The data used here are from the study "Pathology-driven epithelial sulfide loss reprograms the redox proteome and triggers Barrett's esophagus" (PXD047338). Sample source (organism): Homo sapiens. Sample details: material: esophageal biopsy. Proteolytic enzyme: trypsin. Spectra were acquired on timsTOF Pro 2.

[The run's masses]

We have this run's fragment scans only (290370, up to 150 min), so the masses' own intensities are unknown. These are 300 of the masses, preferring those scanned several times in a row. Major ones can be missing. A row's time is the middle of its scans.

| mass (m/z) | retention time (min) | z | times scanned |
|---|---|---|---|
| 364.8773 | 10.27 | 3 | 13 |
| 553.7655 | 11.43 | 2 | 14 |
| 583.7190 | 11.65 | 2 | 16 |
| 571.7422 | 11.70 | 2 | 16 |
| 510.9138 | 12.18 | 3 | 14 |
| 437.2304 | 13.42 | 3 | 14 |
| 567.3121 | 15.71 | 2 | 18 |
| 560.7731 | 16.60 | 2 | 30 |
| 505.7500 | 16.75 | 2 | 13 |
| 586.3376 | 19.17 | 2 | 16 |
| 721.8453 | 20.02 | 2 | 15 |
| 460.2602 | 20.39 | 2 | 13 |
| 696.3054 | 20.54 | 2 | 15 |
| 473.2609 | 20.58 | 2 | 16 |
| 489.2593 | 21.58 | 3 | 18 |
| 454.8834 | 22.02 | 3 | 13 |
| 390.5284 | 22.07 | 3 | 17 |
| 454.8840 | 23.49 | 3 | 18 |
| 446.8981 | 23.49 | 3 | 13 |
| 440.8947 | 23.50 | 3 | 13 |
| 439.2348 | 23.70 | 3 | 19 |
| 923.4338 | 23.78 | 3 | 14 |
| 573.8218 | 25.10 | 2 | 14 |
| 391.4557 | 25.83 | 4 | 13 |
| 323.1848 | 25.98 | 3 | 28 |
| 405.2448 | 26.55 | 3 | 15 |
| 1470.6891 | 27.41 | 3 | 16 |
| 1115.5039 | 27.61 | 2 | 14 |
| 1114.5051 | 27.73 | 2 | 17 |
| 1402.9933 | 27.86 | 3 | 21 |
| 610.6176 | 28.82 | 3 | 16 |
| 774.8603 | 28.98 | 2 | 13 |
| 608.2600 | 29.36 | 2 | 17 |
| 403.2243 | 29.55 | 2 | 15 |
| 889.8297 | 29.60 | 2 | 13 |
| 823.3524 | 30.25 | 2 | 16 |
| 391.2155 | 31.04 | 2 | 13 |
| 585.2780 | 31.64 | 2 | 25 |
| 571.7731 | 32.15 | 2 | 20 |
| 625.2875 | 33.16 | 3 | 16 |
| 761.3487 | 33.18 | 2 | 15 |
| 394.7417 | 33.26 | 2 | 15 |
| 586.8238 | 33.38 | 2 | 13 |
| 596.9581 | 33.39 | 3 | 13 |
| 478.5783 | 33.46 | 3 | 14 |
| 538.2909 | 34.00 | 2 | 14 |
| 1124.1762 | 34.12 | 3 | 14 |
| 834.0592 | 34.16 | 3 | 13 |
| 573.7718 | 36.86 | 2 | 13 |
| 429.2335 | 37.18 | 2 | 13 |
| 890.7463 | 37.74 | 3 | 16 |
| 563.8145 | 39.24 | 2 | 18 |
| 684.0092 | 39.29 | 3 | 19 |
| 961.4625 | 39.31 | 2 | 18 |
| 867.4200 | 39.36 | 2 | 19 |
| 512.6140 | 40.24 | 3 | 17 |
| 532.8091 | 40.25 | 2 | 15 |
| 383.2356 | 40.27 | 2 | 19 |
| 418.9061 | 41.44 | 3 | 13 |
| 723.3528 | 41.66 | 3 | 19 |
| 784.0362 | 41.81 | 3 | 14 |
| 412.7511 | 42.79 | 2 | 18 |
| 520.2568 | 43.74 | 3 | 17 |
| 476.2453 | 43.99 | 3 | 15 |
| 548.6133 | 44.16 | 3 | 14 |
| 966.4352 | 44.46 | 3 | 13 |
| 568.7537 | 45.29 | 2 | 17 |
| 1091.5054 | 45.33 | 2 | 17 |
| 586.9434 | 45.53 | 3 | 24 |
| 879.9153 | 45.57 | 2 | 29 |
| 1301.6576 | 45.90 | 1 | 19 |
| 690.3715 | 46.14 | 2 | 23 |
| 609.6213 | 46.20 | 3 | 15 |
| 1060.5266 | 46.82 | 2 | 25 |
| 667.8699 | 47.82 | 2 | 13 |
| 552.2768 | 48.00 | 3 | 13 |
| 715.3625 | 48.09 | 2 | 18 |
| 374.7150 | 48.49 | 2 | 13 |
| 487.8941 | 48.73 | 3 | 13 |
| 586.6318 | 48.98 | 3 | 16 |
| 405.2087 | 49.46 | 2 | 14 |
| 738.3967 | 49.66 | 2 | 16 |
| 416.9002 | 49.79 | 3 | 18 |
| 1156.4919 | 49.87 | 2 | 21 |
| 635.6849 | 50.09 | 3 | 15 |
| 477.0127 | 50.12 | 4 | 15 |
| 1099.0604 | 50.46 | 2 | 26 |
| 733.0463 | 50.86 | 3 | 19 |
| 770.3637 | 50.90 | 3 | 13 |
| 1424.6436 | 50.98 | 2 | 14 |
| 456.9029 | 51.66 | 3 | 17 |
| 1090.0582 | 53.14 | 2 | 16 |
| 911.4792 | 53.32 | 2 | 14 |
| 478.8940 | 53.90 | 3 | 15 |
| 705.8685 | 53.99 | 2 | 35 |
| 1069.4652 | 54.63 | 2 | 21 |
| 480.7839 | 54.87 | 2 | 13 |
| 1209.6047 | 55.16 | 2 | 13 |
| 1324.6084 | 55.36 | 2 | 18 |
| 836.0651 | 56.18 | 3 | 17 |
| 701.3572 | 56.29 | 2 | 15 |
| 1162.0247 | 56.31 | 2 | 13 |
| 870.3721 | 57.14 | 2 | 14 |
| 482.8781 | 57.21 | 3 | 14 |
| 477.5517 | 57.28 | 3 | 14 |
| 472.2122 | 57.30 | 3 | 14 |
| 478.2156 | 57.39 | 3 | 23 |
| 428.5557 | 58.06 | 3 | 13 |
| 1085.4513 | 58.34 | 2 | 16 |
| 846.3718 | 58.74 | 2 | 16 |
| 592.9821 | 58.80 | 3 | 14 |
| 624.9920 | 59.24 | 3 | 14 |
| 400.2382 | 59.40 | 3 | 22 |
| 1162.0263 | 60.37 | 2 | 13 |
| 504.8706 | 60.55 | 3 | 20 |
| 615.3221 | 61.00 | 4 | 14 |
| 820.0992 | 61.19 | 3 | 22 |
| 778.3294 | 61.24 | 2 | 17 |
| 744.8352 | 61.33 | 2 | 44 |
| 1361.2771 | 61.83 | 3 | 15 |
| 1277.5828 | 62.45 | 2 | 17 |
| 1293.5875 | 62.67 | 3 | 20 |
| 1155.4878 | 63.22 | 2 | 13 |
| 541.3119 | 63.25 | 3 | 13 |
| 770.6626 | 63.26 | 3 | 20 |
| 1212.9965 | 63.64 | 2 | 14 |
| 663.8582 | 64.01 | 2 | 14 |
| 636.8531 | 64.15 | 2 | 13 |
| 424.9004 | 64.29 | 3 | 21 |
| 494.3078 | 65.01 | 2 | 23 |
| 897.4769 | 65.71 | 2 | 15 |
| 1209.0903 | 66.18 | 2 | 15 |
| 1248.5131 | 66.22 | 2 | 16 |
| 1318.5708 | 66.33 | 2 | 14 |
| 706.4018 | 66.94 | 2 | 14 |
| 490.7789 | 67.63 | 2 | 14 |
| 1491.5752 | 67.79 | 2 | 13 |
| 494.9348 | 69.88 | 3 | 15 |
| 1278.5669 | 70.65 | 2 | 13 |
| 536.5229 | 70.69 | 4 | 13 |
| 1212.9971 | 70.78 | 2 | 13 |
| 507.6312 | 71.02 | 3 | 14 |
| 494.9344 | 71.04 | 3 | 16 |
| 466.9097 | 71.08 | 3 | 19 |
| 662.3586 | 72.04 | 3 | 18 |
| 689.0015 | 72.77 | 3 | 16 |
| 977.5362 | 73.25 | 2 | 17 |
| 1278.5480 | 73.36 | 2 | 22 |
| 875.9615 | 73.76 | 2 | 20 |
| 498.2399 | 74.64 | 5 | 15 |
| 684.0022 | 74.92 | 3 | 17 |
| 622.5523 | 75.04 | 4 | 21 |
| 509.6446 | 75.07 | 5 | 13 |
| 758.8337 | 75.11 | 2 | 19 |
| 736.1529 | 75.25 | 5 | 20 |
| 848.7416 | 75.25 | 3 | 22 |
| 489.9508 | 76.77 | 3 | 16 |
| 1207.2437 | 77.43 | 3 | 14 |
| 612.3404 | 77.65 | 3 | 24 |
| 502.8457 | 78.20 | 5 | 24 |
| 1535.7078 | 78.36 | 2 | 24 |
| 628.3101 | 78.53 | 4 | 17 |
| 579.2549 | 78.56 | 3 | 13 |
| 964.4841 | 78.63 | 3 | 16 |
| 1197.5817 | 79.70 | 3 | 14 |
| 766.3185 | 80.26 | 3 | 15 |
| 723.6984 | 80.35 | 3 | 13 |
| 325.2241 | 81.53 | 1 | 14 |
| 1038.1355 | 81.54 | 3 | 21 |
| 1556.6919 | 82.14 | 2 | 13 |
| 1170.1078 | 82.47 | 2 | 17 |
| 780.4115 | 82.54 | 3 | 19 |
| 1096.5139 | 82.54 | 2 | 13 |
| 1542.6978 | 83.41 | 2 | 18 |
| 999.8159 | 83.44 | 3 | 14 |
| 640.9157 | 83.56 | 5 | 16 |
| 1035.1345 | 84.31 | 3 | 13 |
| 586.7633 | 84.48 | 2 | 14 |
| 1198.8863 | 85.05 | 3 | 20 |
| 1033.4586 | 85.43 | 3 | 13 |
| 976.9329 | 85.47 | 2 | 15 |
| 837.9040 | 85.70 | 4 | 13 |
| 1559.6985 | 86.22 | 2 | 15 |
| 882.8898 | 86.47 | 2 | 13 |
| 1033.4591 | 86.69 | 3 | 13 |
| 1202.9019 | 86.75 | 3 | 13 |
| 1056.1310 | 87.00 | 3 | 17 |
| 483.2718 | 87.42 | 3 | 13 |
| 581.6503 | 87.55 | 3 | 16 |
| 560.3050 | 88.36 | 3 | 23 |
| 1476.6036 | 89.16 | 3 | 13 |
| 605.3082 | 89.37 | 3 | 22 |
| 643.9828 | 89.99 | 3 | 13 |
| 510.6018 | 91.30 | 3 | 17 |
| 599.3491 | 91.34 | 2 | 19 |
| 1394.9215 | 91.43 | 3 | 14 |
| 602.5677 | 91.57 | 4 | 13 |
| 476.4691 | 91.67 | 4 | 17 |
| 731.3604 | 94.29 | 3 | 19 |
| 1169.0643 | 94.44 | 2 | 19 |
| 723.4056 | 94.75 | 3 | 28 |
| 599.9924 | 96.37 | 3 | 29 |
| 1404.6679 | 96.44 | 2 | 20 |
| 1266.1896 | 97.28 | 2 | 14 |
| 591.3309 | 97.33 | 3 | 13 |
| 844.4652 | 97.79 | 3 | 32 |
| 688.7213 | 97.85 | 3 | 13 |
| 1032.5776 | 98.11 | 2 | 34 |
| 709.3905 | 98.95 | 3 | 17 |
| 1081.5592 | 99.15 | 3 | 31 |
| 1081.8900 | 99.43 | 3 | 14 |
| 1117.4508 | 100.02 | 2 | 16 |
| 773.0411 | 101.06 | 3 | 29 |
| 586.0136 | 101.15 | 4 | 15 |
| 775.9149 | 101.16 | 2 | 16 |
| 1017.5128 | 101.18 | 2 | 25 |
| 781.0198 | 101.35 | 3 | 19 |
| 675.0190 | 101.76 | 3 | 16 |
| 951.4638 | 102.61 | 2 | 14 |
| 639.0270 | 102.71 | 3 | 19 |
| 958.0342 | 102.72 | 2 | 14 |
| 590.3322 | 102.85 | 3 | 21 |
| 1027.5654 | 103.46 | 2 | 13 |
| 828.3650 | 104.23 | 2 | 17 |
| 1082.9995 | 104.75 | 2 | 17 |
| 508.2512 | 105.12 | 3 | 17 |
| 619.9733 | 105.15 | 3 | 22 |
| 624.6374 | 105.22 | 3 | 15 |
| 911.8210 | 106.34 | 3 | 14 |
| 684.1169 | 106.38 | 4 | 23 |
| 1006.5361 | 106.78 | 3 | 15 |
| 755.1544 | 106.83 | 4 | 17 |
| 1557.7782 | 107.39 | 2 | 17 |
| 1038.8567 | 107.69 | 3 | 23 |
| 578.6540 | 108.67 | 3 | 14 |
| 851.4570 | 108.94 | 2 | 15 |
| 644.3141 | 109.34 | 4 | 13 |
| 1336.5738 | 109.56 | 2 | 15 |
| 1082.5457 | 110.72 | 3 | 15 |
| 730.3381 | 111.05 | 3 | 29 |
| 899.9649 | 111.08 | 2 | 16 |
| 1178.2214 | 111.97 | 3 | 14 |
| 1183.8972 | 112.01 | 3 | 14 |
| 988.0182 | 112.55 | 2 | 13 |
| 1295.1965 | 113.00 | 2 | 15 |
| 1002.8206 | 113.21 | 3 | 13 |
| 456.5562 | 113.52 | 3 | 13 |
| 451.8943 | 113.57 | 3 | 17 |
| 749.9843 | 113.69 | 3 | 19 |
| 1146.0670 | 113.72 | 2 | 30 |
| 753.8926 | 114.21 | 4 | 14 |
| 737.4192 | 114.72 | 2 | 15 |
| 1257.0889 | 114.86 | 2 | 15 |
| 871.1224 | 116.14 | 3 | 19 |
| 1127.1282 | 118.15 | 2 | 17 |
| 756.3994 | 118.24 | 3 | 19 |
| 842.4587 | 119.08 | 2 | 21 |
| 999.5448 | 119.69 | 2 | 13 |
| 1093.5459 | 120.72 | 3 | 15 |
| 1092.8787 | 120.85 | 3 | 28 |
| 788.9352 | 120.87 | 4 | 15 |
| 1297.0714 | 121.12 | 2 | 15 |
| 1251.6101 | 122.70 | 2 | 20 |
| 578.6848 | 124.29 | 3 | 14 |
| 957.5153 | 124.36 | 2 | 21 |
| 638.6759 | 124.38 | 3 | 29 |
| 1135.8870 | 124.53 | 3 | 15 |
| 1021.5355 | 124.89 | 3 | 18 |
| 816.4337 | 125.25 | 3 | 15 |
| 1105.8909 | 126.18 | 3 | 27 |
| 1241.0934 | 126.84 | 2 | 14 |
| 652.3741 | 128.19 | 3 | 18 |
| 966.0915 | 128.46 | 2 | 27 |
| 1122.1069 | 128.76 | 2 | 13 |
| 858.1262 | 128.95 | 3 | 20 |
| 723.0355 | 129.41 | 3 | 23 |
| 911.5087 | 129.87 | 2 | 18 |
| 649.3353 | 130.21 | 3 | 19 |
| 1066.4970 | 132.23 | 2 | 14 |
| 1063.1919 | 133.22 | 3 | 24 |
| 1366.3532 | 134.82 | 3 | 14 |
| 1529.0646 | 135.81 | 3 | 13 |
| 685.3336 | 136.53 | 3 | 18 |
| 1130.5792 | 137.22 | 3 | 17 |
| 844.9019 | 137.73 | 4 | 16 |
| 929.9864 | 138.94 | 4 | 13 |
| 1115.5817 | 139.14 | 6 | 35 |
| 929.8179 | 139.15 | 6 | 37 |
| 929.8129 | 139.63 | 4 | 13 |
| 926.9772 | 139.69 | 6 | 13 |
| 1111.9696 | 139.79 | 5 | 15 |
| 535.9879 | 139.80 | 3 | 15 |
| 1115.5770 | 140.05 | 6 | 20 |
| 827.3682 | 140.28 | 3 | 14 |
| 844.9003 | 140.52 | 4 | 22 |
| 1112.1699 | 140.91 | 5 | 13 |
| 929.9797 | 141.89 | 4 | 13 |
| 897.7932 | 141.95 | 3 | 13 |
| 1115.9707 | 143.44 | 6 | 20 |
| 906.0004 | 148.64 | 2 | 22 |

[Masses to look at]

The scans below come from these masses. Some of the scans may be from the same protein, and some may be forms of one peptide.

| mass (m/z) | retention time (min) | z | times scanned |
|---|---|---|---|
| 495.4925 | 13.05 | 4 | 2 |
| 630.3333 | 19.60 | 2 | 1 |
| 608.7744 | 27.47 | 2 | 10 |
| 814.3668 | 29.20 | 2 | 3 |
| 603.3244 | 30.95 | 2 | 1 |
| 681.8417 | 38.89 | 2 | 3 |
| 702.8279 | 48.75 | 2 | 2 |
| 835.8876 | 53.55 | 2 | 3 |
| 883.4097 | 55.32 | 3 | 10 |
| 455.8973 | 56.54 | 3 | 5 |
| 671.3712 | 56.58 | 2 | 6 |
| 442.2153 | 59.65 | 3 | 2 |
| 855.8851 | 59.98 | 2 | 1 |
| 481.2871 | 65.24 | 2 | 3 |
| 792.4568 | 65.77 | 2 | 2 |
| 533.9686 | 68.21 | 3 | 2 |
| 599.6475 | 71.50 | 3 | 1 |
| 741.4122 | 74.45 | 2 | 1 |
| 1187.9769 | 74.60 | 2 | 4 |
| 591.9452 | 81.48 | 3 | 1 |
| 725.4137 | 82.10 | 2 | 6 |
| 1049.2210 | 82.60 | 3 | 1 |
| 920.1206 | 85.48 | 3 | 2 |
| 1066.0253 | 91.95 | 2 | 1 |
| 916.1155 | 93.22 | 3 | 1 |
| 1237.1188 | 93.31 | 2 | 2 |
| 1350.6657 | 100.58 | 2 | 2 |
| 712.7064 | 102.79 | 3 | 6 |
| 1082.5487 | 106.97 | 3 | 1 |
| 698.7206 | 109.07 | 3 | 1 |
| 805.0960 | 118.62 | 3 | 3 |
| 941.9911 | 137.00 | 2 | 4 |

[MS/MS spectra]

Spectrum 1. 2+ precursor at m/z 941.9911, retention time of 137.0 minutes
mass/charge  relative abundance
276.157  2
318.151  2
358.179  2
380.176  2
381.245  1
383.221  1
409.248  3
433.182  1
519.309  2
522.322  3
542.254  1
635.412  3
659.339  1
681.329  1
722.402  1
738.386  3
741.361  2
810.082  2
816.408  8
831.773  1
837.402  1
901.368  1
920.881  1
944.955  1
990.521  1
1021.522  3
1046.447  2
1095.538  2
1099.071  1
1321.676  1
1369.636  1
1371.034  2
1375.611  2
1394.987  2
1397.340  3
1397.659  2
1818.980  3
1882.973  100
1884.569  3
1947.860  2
Assignment: [Glu->pyro-Glu]-ELAILLGM[Oxidation]LDPAEKDEK [35%]
What each peak is:
y2 276.16
b4 409.25
b5 522.32
b6 635.41
y12²⁺ 681.33
b14-NH3²⁺ 738.39
y7 816.41
precursor 1882.97

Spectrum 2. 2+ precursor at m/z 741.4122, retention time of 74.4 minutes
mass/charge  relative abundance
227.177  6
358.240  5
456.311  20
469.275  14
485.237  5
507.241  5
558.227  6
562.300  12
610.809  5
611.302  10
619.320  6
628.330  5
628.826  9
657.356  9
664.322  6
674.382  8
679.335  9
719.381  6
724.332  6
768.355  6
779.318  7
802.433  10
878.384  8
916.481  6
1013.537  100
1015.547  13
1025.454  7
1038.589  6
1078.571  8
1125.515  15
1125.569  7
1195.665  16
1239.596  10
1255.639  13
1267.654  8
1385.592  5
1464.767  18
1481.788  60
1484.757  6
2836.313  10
Assignment: LLNQPNQW[Dioxidation]PLVK [90%]
What each peak is:
b2 227.18
y4 456.31
b4 469.28
internal PNQW[Dioxidation] 558.23
y10²⁺ 628.33
y5-NH3 657.36
y5 674.38
y6 802.43
y7 916.48
y8 1013.54
y10 1255.64

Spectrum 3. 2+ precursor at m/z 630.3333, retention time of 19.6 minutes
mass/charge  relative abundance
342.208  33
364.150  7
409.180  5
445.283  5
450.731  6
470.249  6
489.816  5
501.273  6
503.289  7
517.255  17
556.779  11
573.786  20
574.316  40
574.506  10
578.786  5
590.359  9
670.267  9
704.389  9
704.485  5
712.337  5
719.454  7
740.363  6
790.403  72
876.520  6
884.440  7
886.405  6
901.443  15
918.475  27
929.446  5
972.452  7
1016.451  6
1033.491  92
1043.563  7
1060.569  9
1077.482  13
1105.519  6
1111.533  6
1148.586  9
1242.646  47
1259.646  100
Assignment: ILDQSEAEKAR [99%]
What each peak is:
b3 342.21
y8-H2O²⁺ 450.73
y4 503.29
y9²⁺ 517.26
y10²⁺ 573.79
y7 790.40
b8 886.41
y8-NH3 901.44
y8 918.48
y9-NH3 1016.45
y9 1033.49

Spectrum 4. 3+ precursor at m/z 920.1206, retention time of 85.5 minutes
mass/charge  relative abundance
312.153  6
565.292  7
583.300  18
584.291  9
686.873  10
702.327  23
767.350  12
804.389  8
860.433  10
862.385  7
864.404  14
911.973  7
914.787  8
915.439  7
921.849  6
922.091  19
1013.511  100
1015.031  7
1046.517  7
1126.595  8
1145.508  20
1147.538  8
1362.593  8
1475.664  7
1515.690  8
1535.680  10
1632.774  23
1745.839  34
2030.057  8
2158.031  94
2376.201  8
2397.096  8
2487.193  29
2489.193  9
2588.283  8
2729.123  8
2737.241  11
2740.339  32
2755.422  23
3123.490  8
Assignment: VATPVDW[Dioxidation]KDGDSVMVLPTIPEEEAK [20%]; VATPVDWKDGDSVM[Dioxidation]VLPTIPEEEAK [15%]
Positional isomers that this scan does not fully resolve.
What each peak is, assuming the first:
internal PVD 312.15
b6-H2O 565.29
b6 583.30
y6 702.33
b14²⁺ 767.35
b16-H2O²⁺ 864.40
y17²⁺ 915.44
y9 1013.51
y10 1126.60
b14-H2O 1515.69
b15 1632.77
b16 1745.84
y19-H2O 2158.03
y22 2487.19
y23 2588.28

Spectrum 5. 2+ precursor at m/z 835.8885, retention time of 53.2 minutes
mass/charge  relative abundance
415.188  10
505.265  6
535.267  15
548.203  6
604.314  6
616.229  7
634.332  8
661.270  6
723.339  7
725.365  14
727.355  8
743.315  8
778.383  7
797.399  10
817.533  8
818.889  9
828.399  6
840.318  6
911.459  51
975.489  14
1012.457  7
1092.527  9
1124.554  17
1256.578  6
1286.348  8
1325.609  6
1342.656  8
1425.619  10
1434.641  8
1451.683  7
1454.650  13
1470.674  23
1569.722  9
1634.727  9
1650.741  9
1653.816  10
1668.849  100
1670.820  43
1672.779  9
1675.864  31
Assignment: AEQW[Dioxidation]NVNYVETSAK [90%]
What each peak is:
y5 535.27
y6 634.33
y7 797.40
y8 911.46
y10 1124.55
y11-NH3 1325.61
y12 1470.67

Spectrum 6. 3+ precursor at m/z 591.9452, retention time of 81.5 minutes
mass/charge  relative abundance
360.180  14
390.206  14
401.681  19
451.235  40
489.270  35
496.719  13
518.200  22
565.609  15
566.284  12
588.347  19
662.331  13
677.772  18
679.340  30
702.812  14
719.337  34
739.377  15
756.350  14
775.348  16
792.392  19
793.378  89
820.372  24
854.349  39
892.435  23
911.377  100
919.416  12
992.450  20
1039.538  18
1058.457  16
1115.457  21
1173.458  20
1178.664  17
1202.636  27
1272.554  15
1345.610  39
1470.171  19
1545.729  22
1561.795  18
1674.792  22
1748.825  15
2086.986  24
Assignment: AMGIM[Oxidation]NSFLNDIFER [35%]; AM[Oxidation]GIMNSFLNDIFER [25%]
Positional isomers that this scan does not fully resolve.
What each peak is, assuming the first:
y3 451.24
y5 679.34
y6 793.38

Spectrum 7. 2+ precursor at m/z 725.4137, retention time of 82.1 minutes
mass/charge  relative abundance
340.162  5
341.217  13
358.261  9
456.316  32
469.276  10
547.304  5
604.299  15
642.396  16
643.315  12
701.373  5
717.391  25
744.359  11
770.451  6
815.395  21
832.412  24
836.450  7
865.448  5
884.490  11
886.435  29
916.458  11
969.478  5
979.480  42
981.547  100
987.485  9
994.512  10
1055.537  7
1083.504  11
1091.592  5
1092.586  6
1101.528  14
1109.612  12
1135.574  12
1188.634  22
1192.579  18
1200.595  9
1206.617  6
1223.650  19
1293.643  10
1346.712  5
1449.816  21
Relative to scan 2, this peptide measures about 32.00 Da lighter. The peaks in common include that scan's b4 and y4. Shifted by that mass: that scan's y5 to 642.40, y6 to 770.45, y7 to 884.49, y8 to 981.55, y10 to 1223.65.
Assignment: LLNQPNQWPLVK [99%]
What each peak is:
internal NQP 340.16
b3 341.22
y4 456.32
b4 469.28
y5 642.40
y6 770.45
y7 884.49
y8 981.55
b8 994.51
y9-NH3 1092.59
y9 1109.61
y10-NH3 1206.62
y10 1223.65
precursor 1449.82

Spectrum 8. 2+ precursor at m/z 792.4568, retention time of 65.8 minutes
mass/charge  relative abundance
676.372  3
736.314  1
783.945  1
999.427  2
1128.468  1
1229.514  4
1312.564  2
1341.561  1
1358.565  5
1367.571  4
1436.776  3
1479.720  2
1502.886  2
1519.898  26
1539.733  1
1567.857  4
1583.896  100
Assignment: RALM[Oxidation]GSPQLVAAVVR [60%]
What each peak is:
precursor-NH3²⁺ 783.95
precursor 1583.90

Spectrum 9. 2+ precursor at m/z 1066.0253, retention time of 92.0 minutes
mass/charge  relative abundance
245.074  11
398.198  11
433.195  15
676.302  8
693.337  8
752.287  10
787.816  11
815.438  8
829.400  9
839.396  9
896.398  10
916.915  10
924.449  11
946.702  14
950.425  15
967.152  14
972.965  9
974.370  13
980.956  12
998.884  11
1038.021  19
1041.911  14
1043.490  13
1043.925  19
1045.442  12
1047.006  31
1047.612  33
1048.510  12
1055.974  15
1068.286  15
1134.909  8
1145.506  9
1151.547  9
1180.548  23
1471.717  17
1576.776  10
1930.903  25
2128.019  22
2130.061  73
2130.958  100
Assignment: none found

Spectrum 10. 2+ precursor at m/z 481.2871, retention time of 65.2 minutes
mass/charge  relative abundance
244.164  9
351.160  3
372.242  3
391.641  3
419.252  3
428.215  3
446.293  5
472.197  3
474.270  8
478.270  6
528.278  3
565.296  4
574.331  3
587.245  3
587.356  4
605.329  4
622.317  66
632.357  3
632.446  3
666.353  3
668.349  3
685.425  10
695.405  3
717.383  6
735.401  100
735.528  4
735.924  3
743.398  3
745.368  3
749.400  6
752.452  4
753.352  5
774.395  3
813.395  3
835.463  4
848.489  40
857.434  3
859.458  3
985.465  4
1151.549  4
Assignment: ILIGSSFPK [99%]
What each peak is:
y2 244.16
y4 478.27
y5 565.30
y6 622.32
y7-H2O 717.38
y7 735.40
y8 848.49

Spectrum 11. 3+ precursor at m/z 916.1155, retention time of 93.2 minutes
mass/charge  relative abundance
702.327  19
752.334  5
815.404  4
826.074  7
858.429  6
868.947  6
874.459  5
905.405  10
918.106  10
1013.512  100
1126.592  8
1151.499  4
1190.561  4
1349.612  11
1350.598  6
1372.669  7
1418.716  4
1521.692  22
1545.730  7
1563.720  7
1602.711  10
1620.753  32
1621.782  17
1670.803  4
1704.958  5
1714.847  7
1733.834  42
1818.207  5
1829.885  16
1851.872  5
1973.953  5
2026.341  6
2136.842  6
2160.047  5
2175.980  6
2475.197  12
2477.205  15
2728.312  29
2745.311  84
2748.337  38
Assignment: VATPVDW[Trp->Kynurenin]KDGDSVM[Oxidation]VLPTIPEEEAK [20%]; VATP[Oxidation]VDW[Trp->Kynurenin]KDGDSVMVLPTIPEEEAK [15%]
Positional isomers that this scan does not fully resolve.
What each peak is, assuming the first:
y6 702.33
b14-H2O²⁺ 752.33
y7 815.40
y9 1013.51
y10 1126.59
b14 1521.69
b15 1620.75
b16 1733.83
y18 1973.95
y22 2475.20

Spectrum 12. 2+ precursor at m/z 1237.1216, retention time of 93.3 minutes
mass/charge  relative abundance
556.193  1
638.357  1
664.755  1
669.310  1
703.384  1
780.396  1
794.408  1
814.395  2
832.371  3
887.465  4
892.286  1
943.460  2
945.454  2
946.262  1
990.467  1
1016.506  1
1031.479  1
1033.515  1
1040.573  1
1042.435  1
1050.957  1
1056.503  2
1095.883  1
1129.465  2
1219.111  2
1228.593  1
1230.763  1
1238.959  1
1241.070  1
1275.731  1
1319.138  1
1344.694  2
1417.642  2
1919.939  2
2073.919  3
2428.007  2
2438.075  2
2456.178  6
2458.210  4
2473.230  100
Assignment: GVSGEDSSLLLATQVEGQATNLQR [60%]
What each peak is:
b9 832.37
y8 887.47
b10 945.45
y9 1016.51
precursor-NH3²⁺ 1228.59
y12 1344.69

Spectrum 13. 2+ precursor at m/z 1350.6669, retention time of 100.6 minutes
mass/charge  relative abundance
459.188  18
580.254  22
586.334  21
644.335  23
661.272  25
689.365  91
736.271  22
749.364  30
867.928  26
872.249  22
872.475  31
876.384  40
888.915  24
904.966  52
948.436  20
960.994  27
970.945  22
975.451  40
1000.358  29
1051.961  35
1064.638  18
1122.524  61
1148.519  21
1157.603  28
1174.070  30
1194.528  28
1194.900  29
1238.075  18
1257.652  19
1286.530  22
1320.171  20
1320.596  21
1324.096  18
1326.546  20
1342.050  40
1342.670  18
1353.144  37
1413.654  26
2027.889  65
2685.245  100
Assignment: LM[Oxidation]SELVSNGVQIYQFPTDDDTIAK [60%]
What each peak is:
b4-H2O 459.19
y6-H2O 644.34
b6 689.37
y9 975.45
y10 1122.52
y12 1413.65

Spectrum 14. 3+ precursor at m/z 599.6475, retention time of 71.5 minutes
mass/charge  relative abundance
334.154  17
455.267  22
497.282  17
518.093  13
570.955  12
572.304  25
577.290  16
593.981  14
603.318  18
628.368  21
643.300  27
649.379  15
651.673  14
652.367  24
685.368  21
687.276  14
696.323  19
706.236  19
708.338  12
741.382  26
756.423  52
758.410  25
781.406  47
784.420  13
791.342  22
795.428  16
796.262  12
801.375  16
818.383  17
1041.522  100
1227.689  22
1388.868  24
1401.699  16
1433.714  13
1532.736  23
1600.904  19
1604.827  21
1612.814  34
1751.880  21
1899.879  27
Assignment: ALKDSLQPYEAAYLSK [90%]
What each peak is:
precursor-NH3³⁺ 593.98
b6 628.37
y6 652.37
b7 756.42
y7 781.41
y9 1041.52
y14 1612.81

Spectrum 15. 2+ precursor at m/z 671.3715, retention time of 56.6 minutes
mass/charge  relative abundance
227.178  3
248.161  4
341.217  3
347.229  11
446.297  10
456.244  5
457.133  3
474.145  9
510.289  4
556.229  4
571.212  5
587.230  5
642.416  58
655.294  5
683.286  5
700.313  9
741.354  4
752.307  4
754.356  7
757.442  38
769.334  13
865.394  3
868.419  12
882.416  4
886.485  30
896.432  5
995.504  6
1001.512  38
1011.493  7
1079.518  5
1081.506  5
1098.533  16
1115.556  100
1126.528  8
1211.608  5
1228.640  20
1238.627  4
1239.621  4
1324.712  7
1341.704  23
Assignment: LLNDEDPVVVTK [99%]
What each peak is:
b2 227.18
y2 248.16
b3 341.22
y3 347.23
y4 446.30
b4 456.24
internal NDED 474.15
y6 642.42
b6-NH3 683.29
b6 700.31
y7 757.44
y8 886.49
b8 896.43
b9 995.50
y9 1001.51
y10-NH3 1098.53
y10 1115.56
y11-NH3 1211.61
y11 1228.64

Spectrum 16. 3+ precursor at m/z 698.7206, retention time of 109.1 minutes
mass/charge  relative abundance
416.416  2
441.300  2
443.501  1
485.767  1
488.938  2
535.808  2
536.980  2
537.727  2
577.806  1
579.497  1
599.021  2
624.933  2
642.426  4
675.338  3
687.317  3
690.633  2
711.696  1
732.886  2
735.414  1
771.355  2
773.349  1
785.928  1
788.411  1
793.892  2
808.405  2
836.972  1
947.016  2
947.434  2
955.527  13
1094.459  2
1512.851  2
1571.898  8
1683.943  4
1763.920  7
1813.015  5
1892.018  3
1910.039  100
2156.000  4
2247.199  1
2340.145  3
Assignment: ALPELTKLLNDEDPVVVTK [90%]
What each peak is:
y6 642.43
y13²⁺ 735.41
y14²⁺ 785.93
y17-NH3²⁺ 947.02
y17²⁺ 955.53
y15 1683.94
y16 1813.02
y17-H2O 1892.02
y17 1910.04

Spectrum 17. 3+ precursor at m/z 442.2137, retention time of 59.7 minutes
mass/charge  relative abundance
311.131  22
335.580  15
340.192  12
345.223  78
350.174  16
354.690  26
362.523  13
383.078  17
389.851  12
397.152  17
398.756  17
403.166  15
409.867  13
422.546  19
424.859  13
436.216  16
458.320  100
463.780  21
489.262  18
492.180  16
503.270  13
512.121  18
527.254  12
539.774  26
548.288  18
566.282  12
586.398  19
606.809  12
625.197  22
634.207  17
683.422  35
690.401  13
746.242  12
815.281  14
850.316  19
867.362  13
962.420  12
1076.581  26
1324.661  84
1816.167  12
Assignment: NDEELNKLLGR, carrying an aluminium ion in place of three protons (+23.958 Da) at an undetermined site [90%]
What each peak is:
y3 345.22
b3 383.08
y7-NH3²⁺ 398.76
precursor-H2O³⁺ 436.22
b4 512.12
y9-NH3²⁺ 539.77
y9²⁺ 548.29
y5 586.40
b5 625.20
y6-NH3 683.42
b7-NH3 850.32
b8-H2O 962.42

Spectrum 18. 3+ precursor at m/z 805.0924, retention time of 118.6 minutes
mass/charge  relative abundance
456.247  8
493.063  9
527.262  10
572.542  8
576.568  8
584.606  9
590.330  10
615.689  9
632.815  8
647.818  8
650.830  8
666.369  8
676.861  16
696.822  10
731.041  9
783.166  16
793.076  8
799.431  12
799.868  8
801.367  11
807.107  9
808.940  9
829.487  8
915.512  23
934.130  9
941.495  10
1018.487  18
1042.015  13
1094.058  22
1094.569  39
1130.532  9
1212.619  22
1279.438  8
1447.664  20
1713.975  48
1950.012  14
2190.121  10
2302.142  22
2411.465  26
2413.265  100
Assignment: LLNDEDPVVVTKAAM[Oxidation]IVNQLSK [60%]
What each peak is:
b4 456.25
precursor-NH3³⁺ 799.43
y20²⁺ 1094.06
b10 1094.57
y16 1713.98

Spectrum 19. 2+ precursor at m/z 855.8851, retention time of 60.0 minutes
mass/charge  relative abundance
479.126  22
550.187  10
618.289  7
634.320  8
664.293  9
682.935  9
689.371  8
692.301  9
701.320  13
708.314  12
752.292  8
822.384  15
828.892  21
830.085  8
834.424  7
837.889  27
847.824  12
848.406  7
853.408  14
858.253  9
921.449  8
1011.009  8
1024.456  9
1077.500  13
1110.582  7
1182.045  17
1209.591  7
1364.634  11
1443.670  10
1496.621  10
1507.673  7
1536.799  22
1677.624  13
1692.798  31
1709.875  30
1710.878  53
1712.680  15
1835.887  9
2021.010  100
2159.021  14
Assignment: no reliable match

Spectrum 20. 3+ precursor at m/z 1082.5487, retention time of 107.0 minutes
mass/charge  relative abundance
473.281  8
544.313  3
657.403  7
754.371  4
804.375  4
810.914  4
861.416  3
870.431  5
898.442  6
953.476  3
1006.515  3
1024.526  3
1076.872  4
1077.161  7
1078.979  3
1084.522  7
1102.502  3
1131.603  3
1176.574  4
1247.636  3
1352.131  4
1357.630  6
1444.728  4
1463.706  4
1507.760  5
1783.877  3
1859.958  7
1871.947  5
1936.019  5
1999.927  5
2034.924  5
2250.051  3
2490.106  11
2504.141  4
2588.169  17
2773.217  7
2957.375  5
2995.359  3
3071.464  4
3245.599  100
Assignment: RAQGPDGGLTASTYSYLGGFDSSSNVLAGQLR [90%]
What each peak is:
y4 473.28
y5 544.31
y6 657.40
y15²⁺ 754.37
b16-H2O²⁺ 804.38
y16²⁺ 810.91
b17-NH3²⁺ 861.42
b18²⁺ 898.44
b10 953.48
b11-H2O 1006.52
b11 1024.53
precursor-NH3³⁺ 1076.87
y11 1131.60
b14-H2O 1357.63
y15 1507.76
y17 1783.88
b20 1999.93
b25 2490.11
b31 3071.46

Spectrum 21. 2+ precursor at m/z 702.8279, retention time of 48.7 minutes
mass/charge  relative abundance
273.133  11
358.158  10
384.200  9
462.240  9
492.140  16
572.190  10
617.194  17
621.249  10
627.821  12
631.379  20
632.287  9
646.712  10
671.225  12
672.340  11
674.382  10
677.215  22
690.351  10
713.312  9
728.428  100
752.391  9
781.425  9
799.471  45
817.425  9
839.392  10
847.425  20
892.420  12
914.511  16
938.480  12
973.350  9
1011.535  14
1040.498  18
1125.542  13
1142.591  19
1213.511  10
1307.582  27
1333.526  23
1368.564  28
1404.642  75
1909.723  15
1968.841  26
Assignment: DM[Oxidation]NDNAPTIEIR [90%]
What each peak is:
b4 492.14
y5 631.38
b6 677.22
y6 728.43
y7 799.47
y10-NH3 1125.54
y10 1142.59
b11-NH3 1213.51
precursor 1404.64

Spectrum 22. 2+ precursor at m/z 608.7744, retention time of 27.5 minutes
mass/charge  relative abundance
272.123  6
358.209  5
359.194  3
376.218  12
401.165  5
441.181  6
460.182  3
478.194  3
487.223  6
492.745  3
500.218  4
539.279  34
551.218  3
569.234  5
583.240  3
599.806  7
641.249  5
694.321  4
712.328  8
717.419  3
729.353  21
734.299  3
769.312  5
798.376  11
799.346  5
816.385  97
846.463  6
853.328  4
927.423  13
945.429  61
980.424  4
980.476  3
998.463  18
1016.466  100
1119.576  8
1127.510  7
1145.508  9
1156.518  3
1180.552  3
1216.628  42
Assignment: AEAEQQQQER [90%]
What each peak is:
b3 272.12
b4 401.17
y8-NH3²⁺ 500.22
y6-H2O 798.38
y6 816.39
y7-H2O 927.42
y7 945.43
y8-H2O 998.46
y8 1016.47
y9-H2O 1127.51
y9 1145.51

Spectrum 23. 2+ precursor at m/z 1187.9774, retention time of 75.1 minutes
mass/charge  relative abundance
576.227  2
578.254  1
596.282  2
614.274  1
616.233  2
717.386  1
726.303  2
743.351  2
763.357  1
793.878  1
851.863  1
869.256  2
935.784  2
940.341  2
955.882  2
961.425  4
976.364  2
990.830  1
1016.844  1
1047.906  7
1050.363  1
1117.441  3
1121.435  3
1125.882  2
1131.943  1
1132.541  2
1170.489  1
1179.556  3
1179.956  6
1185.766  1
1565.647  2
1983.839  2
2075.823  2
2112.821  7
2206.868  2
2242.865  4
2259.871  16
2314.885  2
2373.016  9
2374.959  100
Assignment: EQQDLEFAKEM[Oxidation]AEDDDDSFP [90%]
What each peak is:
b5 614.27
b6-NH3 726.30
b16²⁺ 955.88
b8 961.43
b18-H2O²⁺ 1047.91
b19-H2O²⁺ 1121.44
b18 2112.82
b19-NH3 2242.87
b19 2259.87
precursor 2374.96

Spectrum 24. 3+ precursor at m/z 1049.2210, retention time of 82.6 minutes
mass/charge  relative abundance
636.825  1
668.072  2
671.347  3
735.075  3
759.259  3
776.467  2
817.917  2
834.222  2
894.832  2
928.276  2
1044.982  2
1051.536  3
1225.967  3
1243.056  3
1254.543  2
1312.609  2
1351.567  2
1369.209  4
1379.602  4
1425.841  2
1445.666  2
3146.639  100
Assignment: unknown

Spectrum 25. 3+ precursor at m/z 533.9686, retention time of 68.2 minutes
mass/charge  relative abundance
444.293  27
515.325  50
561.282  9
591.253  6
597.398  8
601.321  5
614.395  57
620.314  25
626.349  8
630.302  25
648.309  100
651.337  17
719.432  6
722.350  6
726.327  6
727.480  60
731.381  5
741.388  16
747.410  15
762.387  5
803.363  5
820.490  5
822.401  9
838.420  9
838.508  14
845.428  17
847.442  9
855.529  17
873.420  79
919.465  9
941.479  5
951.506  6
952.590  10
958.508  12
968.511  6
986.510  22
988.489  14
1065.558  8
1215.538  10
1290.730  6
Assignment: RALM[Dioxidation]GSPQLVAAVVR [85%]
What each peak is:
y4 444.29
y5 515.33
b5 561.28
y6 614.40
a6 620.31
b6-H2O 630.30
b6 648.31
y7 727.48
y8-NH3 838.51
a8 845.43
y8 855.53
b8 873.42
y9 952.59
a9 958.51
b9-H2O 968.51
b9 986.51

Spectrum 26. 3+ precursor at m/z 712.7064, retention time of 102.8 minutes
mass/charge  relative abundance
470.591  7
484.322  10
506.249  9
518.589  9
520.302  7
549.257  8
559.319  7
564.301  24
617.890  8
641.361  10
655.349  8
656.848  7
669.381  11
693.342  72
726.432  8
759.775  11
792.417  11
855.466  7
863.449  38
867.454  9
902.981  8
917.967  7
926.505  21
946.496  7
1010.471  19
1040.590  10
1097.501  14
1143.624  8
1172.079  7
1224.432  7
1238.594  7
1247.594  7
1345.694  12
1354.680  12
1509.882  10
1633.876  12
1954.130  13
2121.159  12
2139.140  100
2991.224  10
Assignment: KELLELEALSM[Oxidation]AVESTGTAK [99%]
What each peak is:
b4 484.32
b9²⁺ 520.30
y11²⁺ 549.26
y6 564.30
y7 693.34
b6 726.43
y8 792.42
b7 855.47
y9 863.45
b8 926.51
y10 1010.47
y11 1097.50

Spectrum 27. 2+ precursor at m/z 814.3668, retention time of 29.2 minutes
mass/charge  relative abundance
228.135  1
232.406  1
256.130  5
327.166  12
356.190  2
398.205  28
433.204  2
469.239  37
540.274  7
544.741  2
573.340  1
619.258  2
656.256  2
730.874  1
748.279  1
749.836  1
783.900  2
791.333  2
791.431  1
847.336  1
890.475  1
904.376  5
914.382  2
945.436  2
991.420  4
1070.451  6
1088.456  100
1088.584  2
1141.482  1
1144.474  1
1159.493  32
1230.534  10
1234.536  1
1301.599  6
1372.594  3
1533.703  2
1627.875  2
Assignment: [Acetyl]-AAAAAAAPSGGGGGGEEER [99%]
What each peak is:
a3 228.14
b3 256.13
b4 327.17
b5 398.21
y3 433.20
b6 469.24
b7 540.27
y12²⁺ 544.74
y5 619.26
y10 904.38
y11 991.42
y12-H2O 1070.45
y12 1088.46
y13-H2O 1141.48
y13 1159.49
y14 1230.53
y16 1372.59

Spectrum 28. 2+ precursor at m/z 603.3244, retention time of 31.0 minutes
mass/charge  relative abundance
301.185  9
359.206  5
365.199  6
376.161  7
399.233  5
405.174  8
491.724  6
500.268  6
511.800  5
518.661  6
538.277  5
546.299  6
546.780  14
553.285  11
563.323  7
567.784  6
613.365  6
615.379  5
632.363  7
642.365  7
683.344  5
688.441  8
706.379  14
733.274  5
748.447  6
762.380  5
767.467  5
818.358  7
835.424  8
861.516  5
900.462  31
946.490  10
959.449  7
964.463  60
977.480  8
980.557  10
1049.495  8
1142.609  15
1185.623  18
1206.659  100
Assignment: LKEEIEVM[Oxidation]AK [99%]
What each peak is:
y3-CH4SO 301.19
b4 500.27
y9-NH3²⁺ 538.28
y9²⁺ 546.78
b5 613.37
y6 706.38
y7 835.42
y8-CH4SO 900.46
y8 964.46

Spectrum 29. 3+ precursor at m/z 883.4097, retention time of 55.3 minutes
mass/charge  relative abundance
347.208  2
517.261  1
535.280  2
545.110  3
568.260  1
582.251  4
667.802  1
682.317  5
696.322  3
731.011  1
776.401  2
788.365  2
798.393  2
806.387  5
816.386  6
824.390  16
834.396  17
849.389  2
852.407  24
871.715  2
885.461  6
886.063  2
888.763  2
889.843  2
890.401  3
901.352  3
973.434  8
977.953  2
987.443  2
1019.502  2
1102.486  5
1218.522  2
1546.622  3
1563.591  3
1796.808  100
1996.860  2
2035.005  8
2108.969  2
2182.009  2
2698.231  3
Assignment: TTTYTQGVPPSQGDLEYQM[Oxidation]STTAR [90%]
What each peak is:
y3 347.21
y5 535.28
b5 568.26
internal PPSQGD 582.25
y6 682.32
b6 696.32
b8-H2O 834.40
b8 852.41
y16-NH3²⁺ 890.40
y8 973.43
y9 1102.49
y16 1796.81
y20 2182.01

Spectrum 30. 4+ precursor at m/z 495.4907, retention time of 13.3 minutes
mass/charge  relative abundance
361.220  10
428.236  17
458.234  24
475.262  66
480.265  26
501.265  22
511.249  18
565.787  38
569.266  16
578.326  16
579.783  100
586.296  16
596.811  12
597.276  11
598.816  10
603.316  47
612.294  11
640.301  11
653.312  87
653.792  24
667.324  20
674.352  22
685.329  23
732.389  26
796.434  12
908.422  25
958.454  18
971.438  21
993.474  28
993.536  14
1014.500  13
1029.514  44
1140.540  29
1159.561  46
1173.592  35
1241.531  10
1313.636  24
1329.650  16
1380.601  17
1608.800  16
Assignment: HLTSRHPEAEM[Oxidation]AQNSVR [99%]
What each peak is:
y3 361.22
y4-NH3 458.23
y4 475.26
y9²⁺ 511.25
b15³⁺ 569.27
b10²⁺ 579.78
y5-NH3 586.30
y5 603.32
b11²⁺ 653.31
y6 674.35
b6 732.39
b9 1029.51
b10-H2O 1140.54

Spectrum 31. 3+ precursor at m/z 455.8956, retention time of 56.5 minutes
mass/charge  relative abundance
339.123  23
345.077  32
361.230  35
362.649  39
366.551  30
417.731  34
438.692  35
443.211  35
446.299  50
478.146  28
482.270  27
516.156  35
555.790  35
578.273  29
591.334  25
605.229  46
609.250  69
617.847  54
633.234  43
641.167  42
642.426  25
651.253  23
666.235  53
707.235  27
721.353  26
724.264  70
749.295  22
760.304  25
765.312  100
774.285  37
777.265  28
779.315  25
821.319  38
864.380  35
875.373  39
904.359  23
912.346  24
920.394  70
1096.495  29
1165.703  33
Assignment: unassigned

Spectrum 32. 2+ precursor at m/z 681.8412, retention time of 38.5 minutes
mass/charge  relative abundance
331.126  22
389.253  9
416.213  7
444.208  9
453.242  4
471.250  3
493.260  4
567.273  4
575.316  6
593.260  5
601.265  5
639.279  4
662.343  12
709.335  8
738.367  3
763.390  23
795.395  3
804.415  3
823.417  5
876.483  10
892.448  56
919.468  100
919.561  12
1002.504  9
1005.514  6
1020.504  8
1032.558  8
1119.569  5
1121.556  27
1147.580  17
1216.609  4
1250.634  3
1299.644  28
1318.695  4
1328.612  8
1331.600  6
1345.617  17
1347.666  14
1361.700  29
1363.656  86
Assignment: SQDIPLSEASSTK [90%]
What each peak is:
b3 331.13
a4 416.21
b4 444.21
y5 493.26
y7 709.34
y8-H2O 804.42
y9 919.47
y10 1032.56
y11 1147.58
Probably co-isolated: M[Oxidation]PNEITSADTIR (2+), giving y3 389.25, y5 575.32, b5 601.27, y6 662.34, y7 763.39, y8 876.48, y9 1005.51, y10 1119.57, y11 1216.61

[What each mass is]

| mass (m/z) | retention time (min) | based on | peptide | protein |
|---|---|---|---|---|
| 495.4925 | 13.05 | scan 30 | HLTSRHPEAEM[Oxidation]AQNSVR | JUP |
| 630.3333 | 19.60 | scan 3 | ILDQSEAEKAR | MVP |
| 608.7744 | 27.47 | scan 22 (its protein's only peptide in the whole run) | AEAEQQQQER | BFSP2 (rests on one peptide) |
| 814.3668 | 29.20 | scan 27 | [Acetyl]-AAAAAAAPSGGGGGGEEER | MECP2 |
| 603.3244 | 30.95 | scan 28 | LKEEIEVM[Oxidation]AK | ZMPSTE24 |
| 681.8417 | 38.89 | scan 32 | SQDIPLSEASSTK | DUOXA1 |
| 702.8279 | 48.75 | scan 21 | DM[Oxidation]NDNAPTIEIR | PCDH1 |
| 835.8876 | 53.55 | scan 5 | AEQW[Dioxidation]NVNYVETSAK | RALA |
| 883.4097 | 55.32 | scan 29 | TTTYTQGVPPSQGDLEYQM[Oxidation]STTAR | JUP |
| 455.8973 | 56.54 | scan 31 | unlabelled | - |
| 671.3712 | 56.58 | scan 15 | LLNDEDPVVVTK | JUP |
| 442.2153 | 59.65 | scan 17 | NDEELNKLLGR and an aluminium ion in place of three protons (+23.958 Da), position not fixed by the fragments | H2AC4 (or a close relative) |
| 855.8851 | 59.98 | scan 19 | unlabelled | - |
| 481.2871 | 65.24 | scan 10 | ILIGSSFPK | PADI1 |
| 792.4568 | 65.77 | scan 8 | RALM[Oxidation]GSPQLVAAVVR (uncertain) | JUP, if the peptide is right |
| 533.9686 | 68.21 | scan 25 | RALM[Dioxidation]GSPQLVAAVVR | JUP |
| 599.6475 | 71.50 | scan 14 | ALKDSLQPYEAAYLSK | COG5 |
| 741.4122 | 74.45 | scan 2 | LLNQPNQW[Dioxidation]PLVK | JUP |
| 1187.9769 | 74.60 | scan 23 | EQQDLEFAKEM[Oxidation]AEDDDDSFP | PSMD3 |
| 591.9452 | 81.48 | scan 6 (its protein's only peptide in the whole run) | AMGIM[Oxidation]NSFLNDIFER (only a guess) | H2BC20P (or a close relative), if the peptide is right (rests on one peptide) |
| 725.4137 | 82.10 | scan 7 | LLNQPNQWPLVK | JUP |
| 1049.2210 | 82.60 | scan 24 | unlabelled | - |
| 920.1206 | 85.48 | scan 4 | VATPVDW[Dioxidation]KDGDSVMVLPTIPEEEAK (only a guess) | PRDX6, if the peptide is right |
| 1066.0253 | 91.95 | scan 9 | unlabelled | - |
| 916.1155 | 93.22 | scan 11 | VATPVDW[Trp->Kynurenin]KDGDSVM[Oxidation]VLPTIPEEEAK (only a guess) | PRDX6, if the peptide is right |
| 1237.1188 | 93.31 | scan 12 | GVSGEDSSLLLATQVEGQATNLQR (uncertain) | JUP, if the peptide is right |
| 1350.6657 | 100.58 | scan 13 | LM[Oxidation]SELVSNGVQIYQFPTDDDTIAK (uncertain) | SEPTIN10, if the peptide is right |
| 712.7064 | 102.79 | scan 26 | KELLELEALSM[Oxidation]AVESTGTAK | MVP |
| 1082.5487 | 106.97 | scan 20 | RAQGPDGGLTASTYSYLGGFDSSSNVLAGQLR | NAPRT |
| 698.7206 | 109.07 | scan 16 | ALPELTKLLNDEDPVVVTK | JUP |
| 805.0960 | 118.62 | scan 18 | LLNDEDPVVVTKAAM[Oxidation]IVNQLSK (uncertain) | JUP, if the peptide is right |
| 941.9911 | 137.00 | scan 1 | [Glu->pyro-Glu]-ELAILLGM[Oxidation]LDPAEKDEK (only a guess) | PRDX6, if the peptide is right |

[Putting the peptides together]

- Scans 2, 7, 15, 16, 25, 29 and 30: 6 peptides of Junction plakoglobin (JUP, P14923). These scans cover residues 58-81, 143-161, 177-191, 461-477 and 488-499 of its 745 residues. Scans 8, 12 and 18 may belong here too.
- Scans 3 and 26: 2 peptides of Major vault protein (MVP, Q14764). These scans cover residues 693-723 of its 893 residues.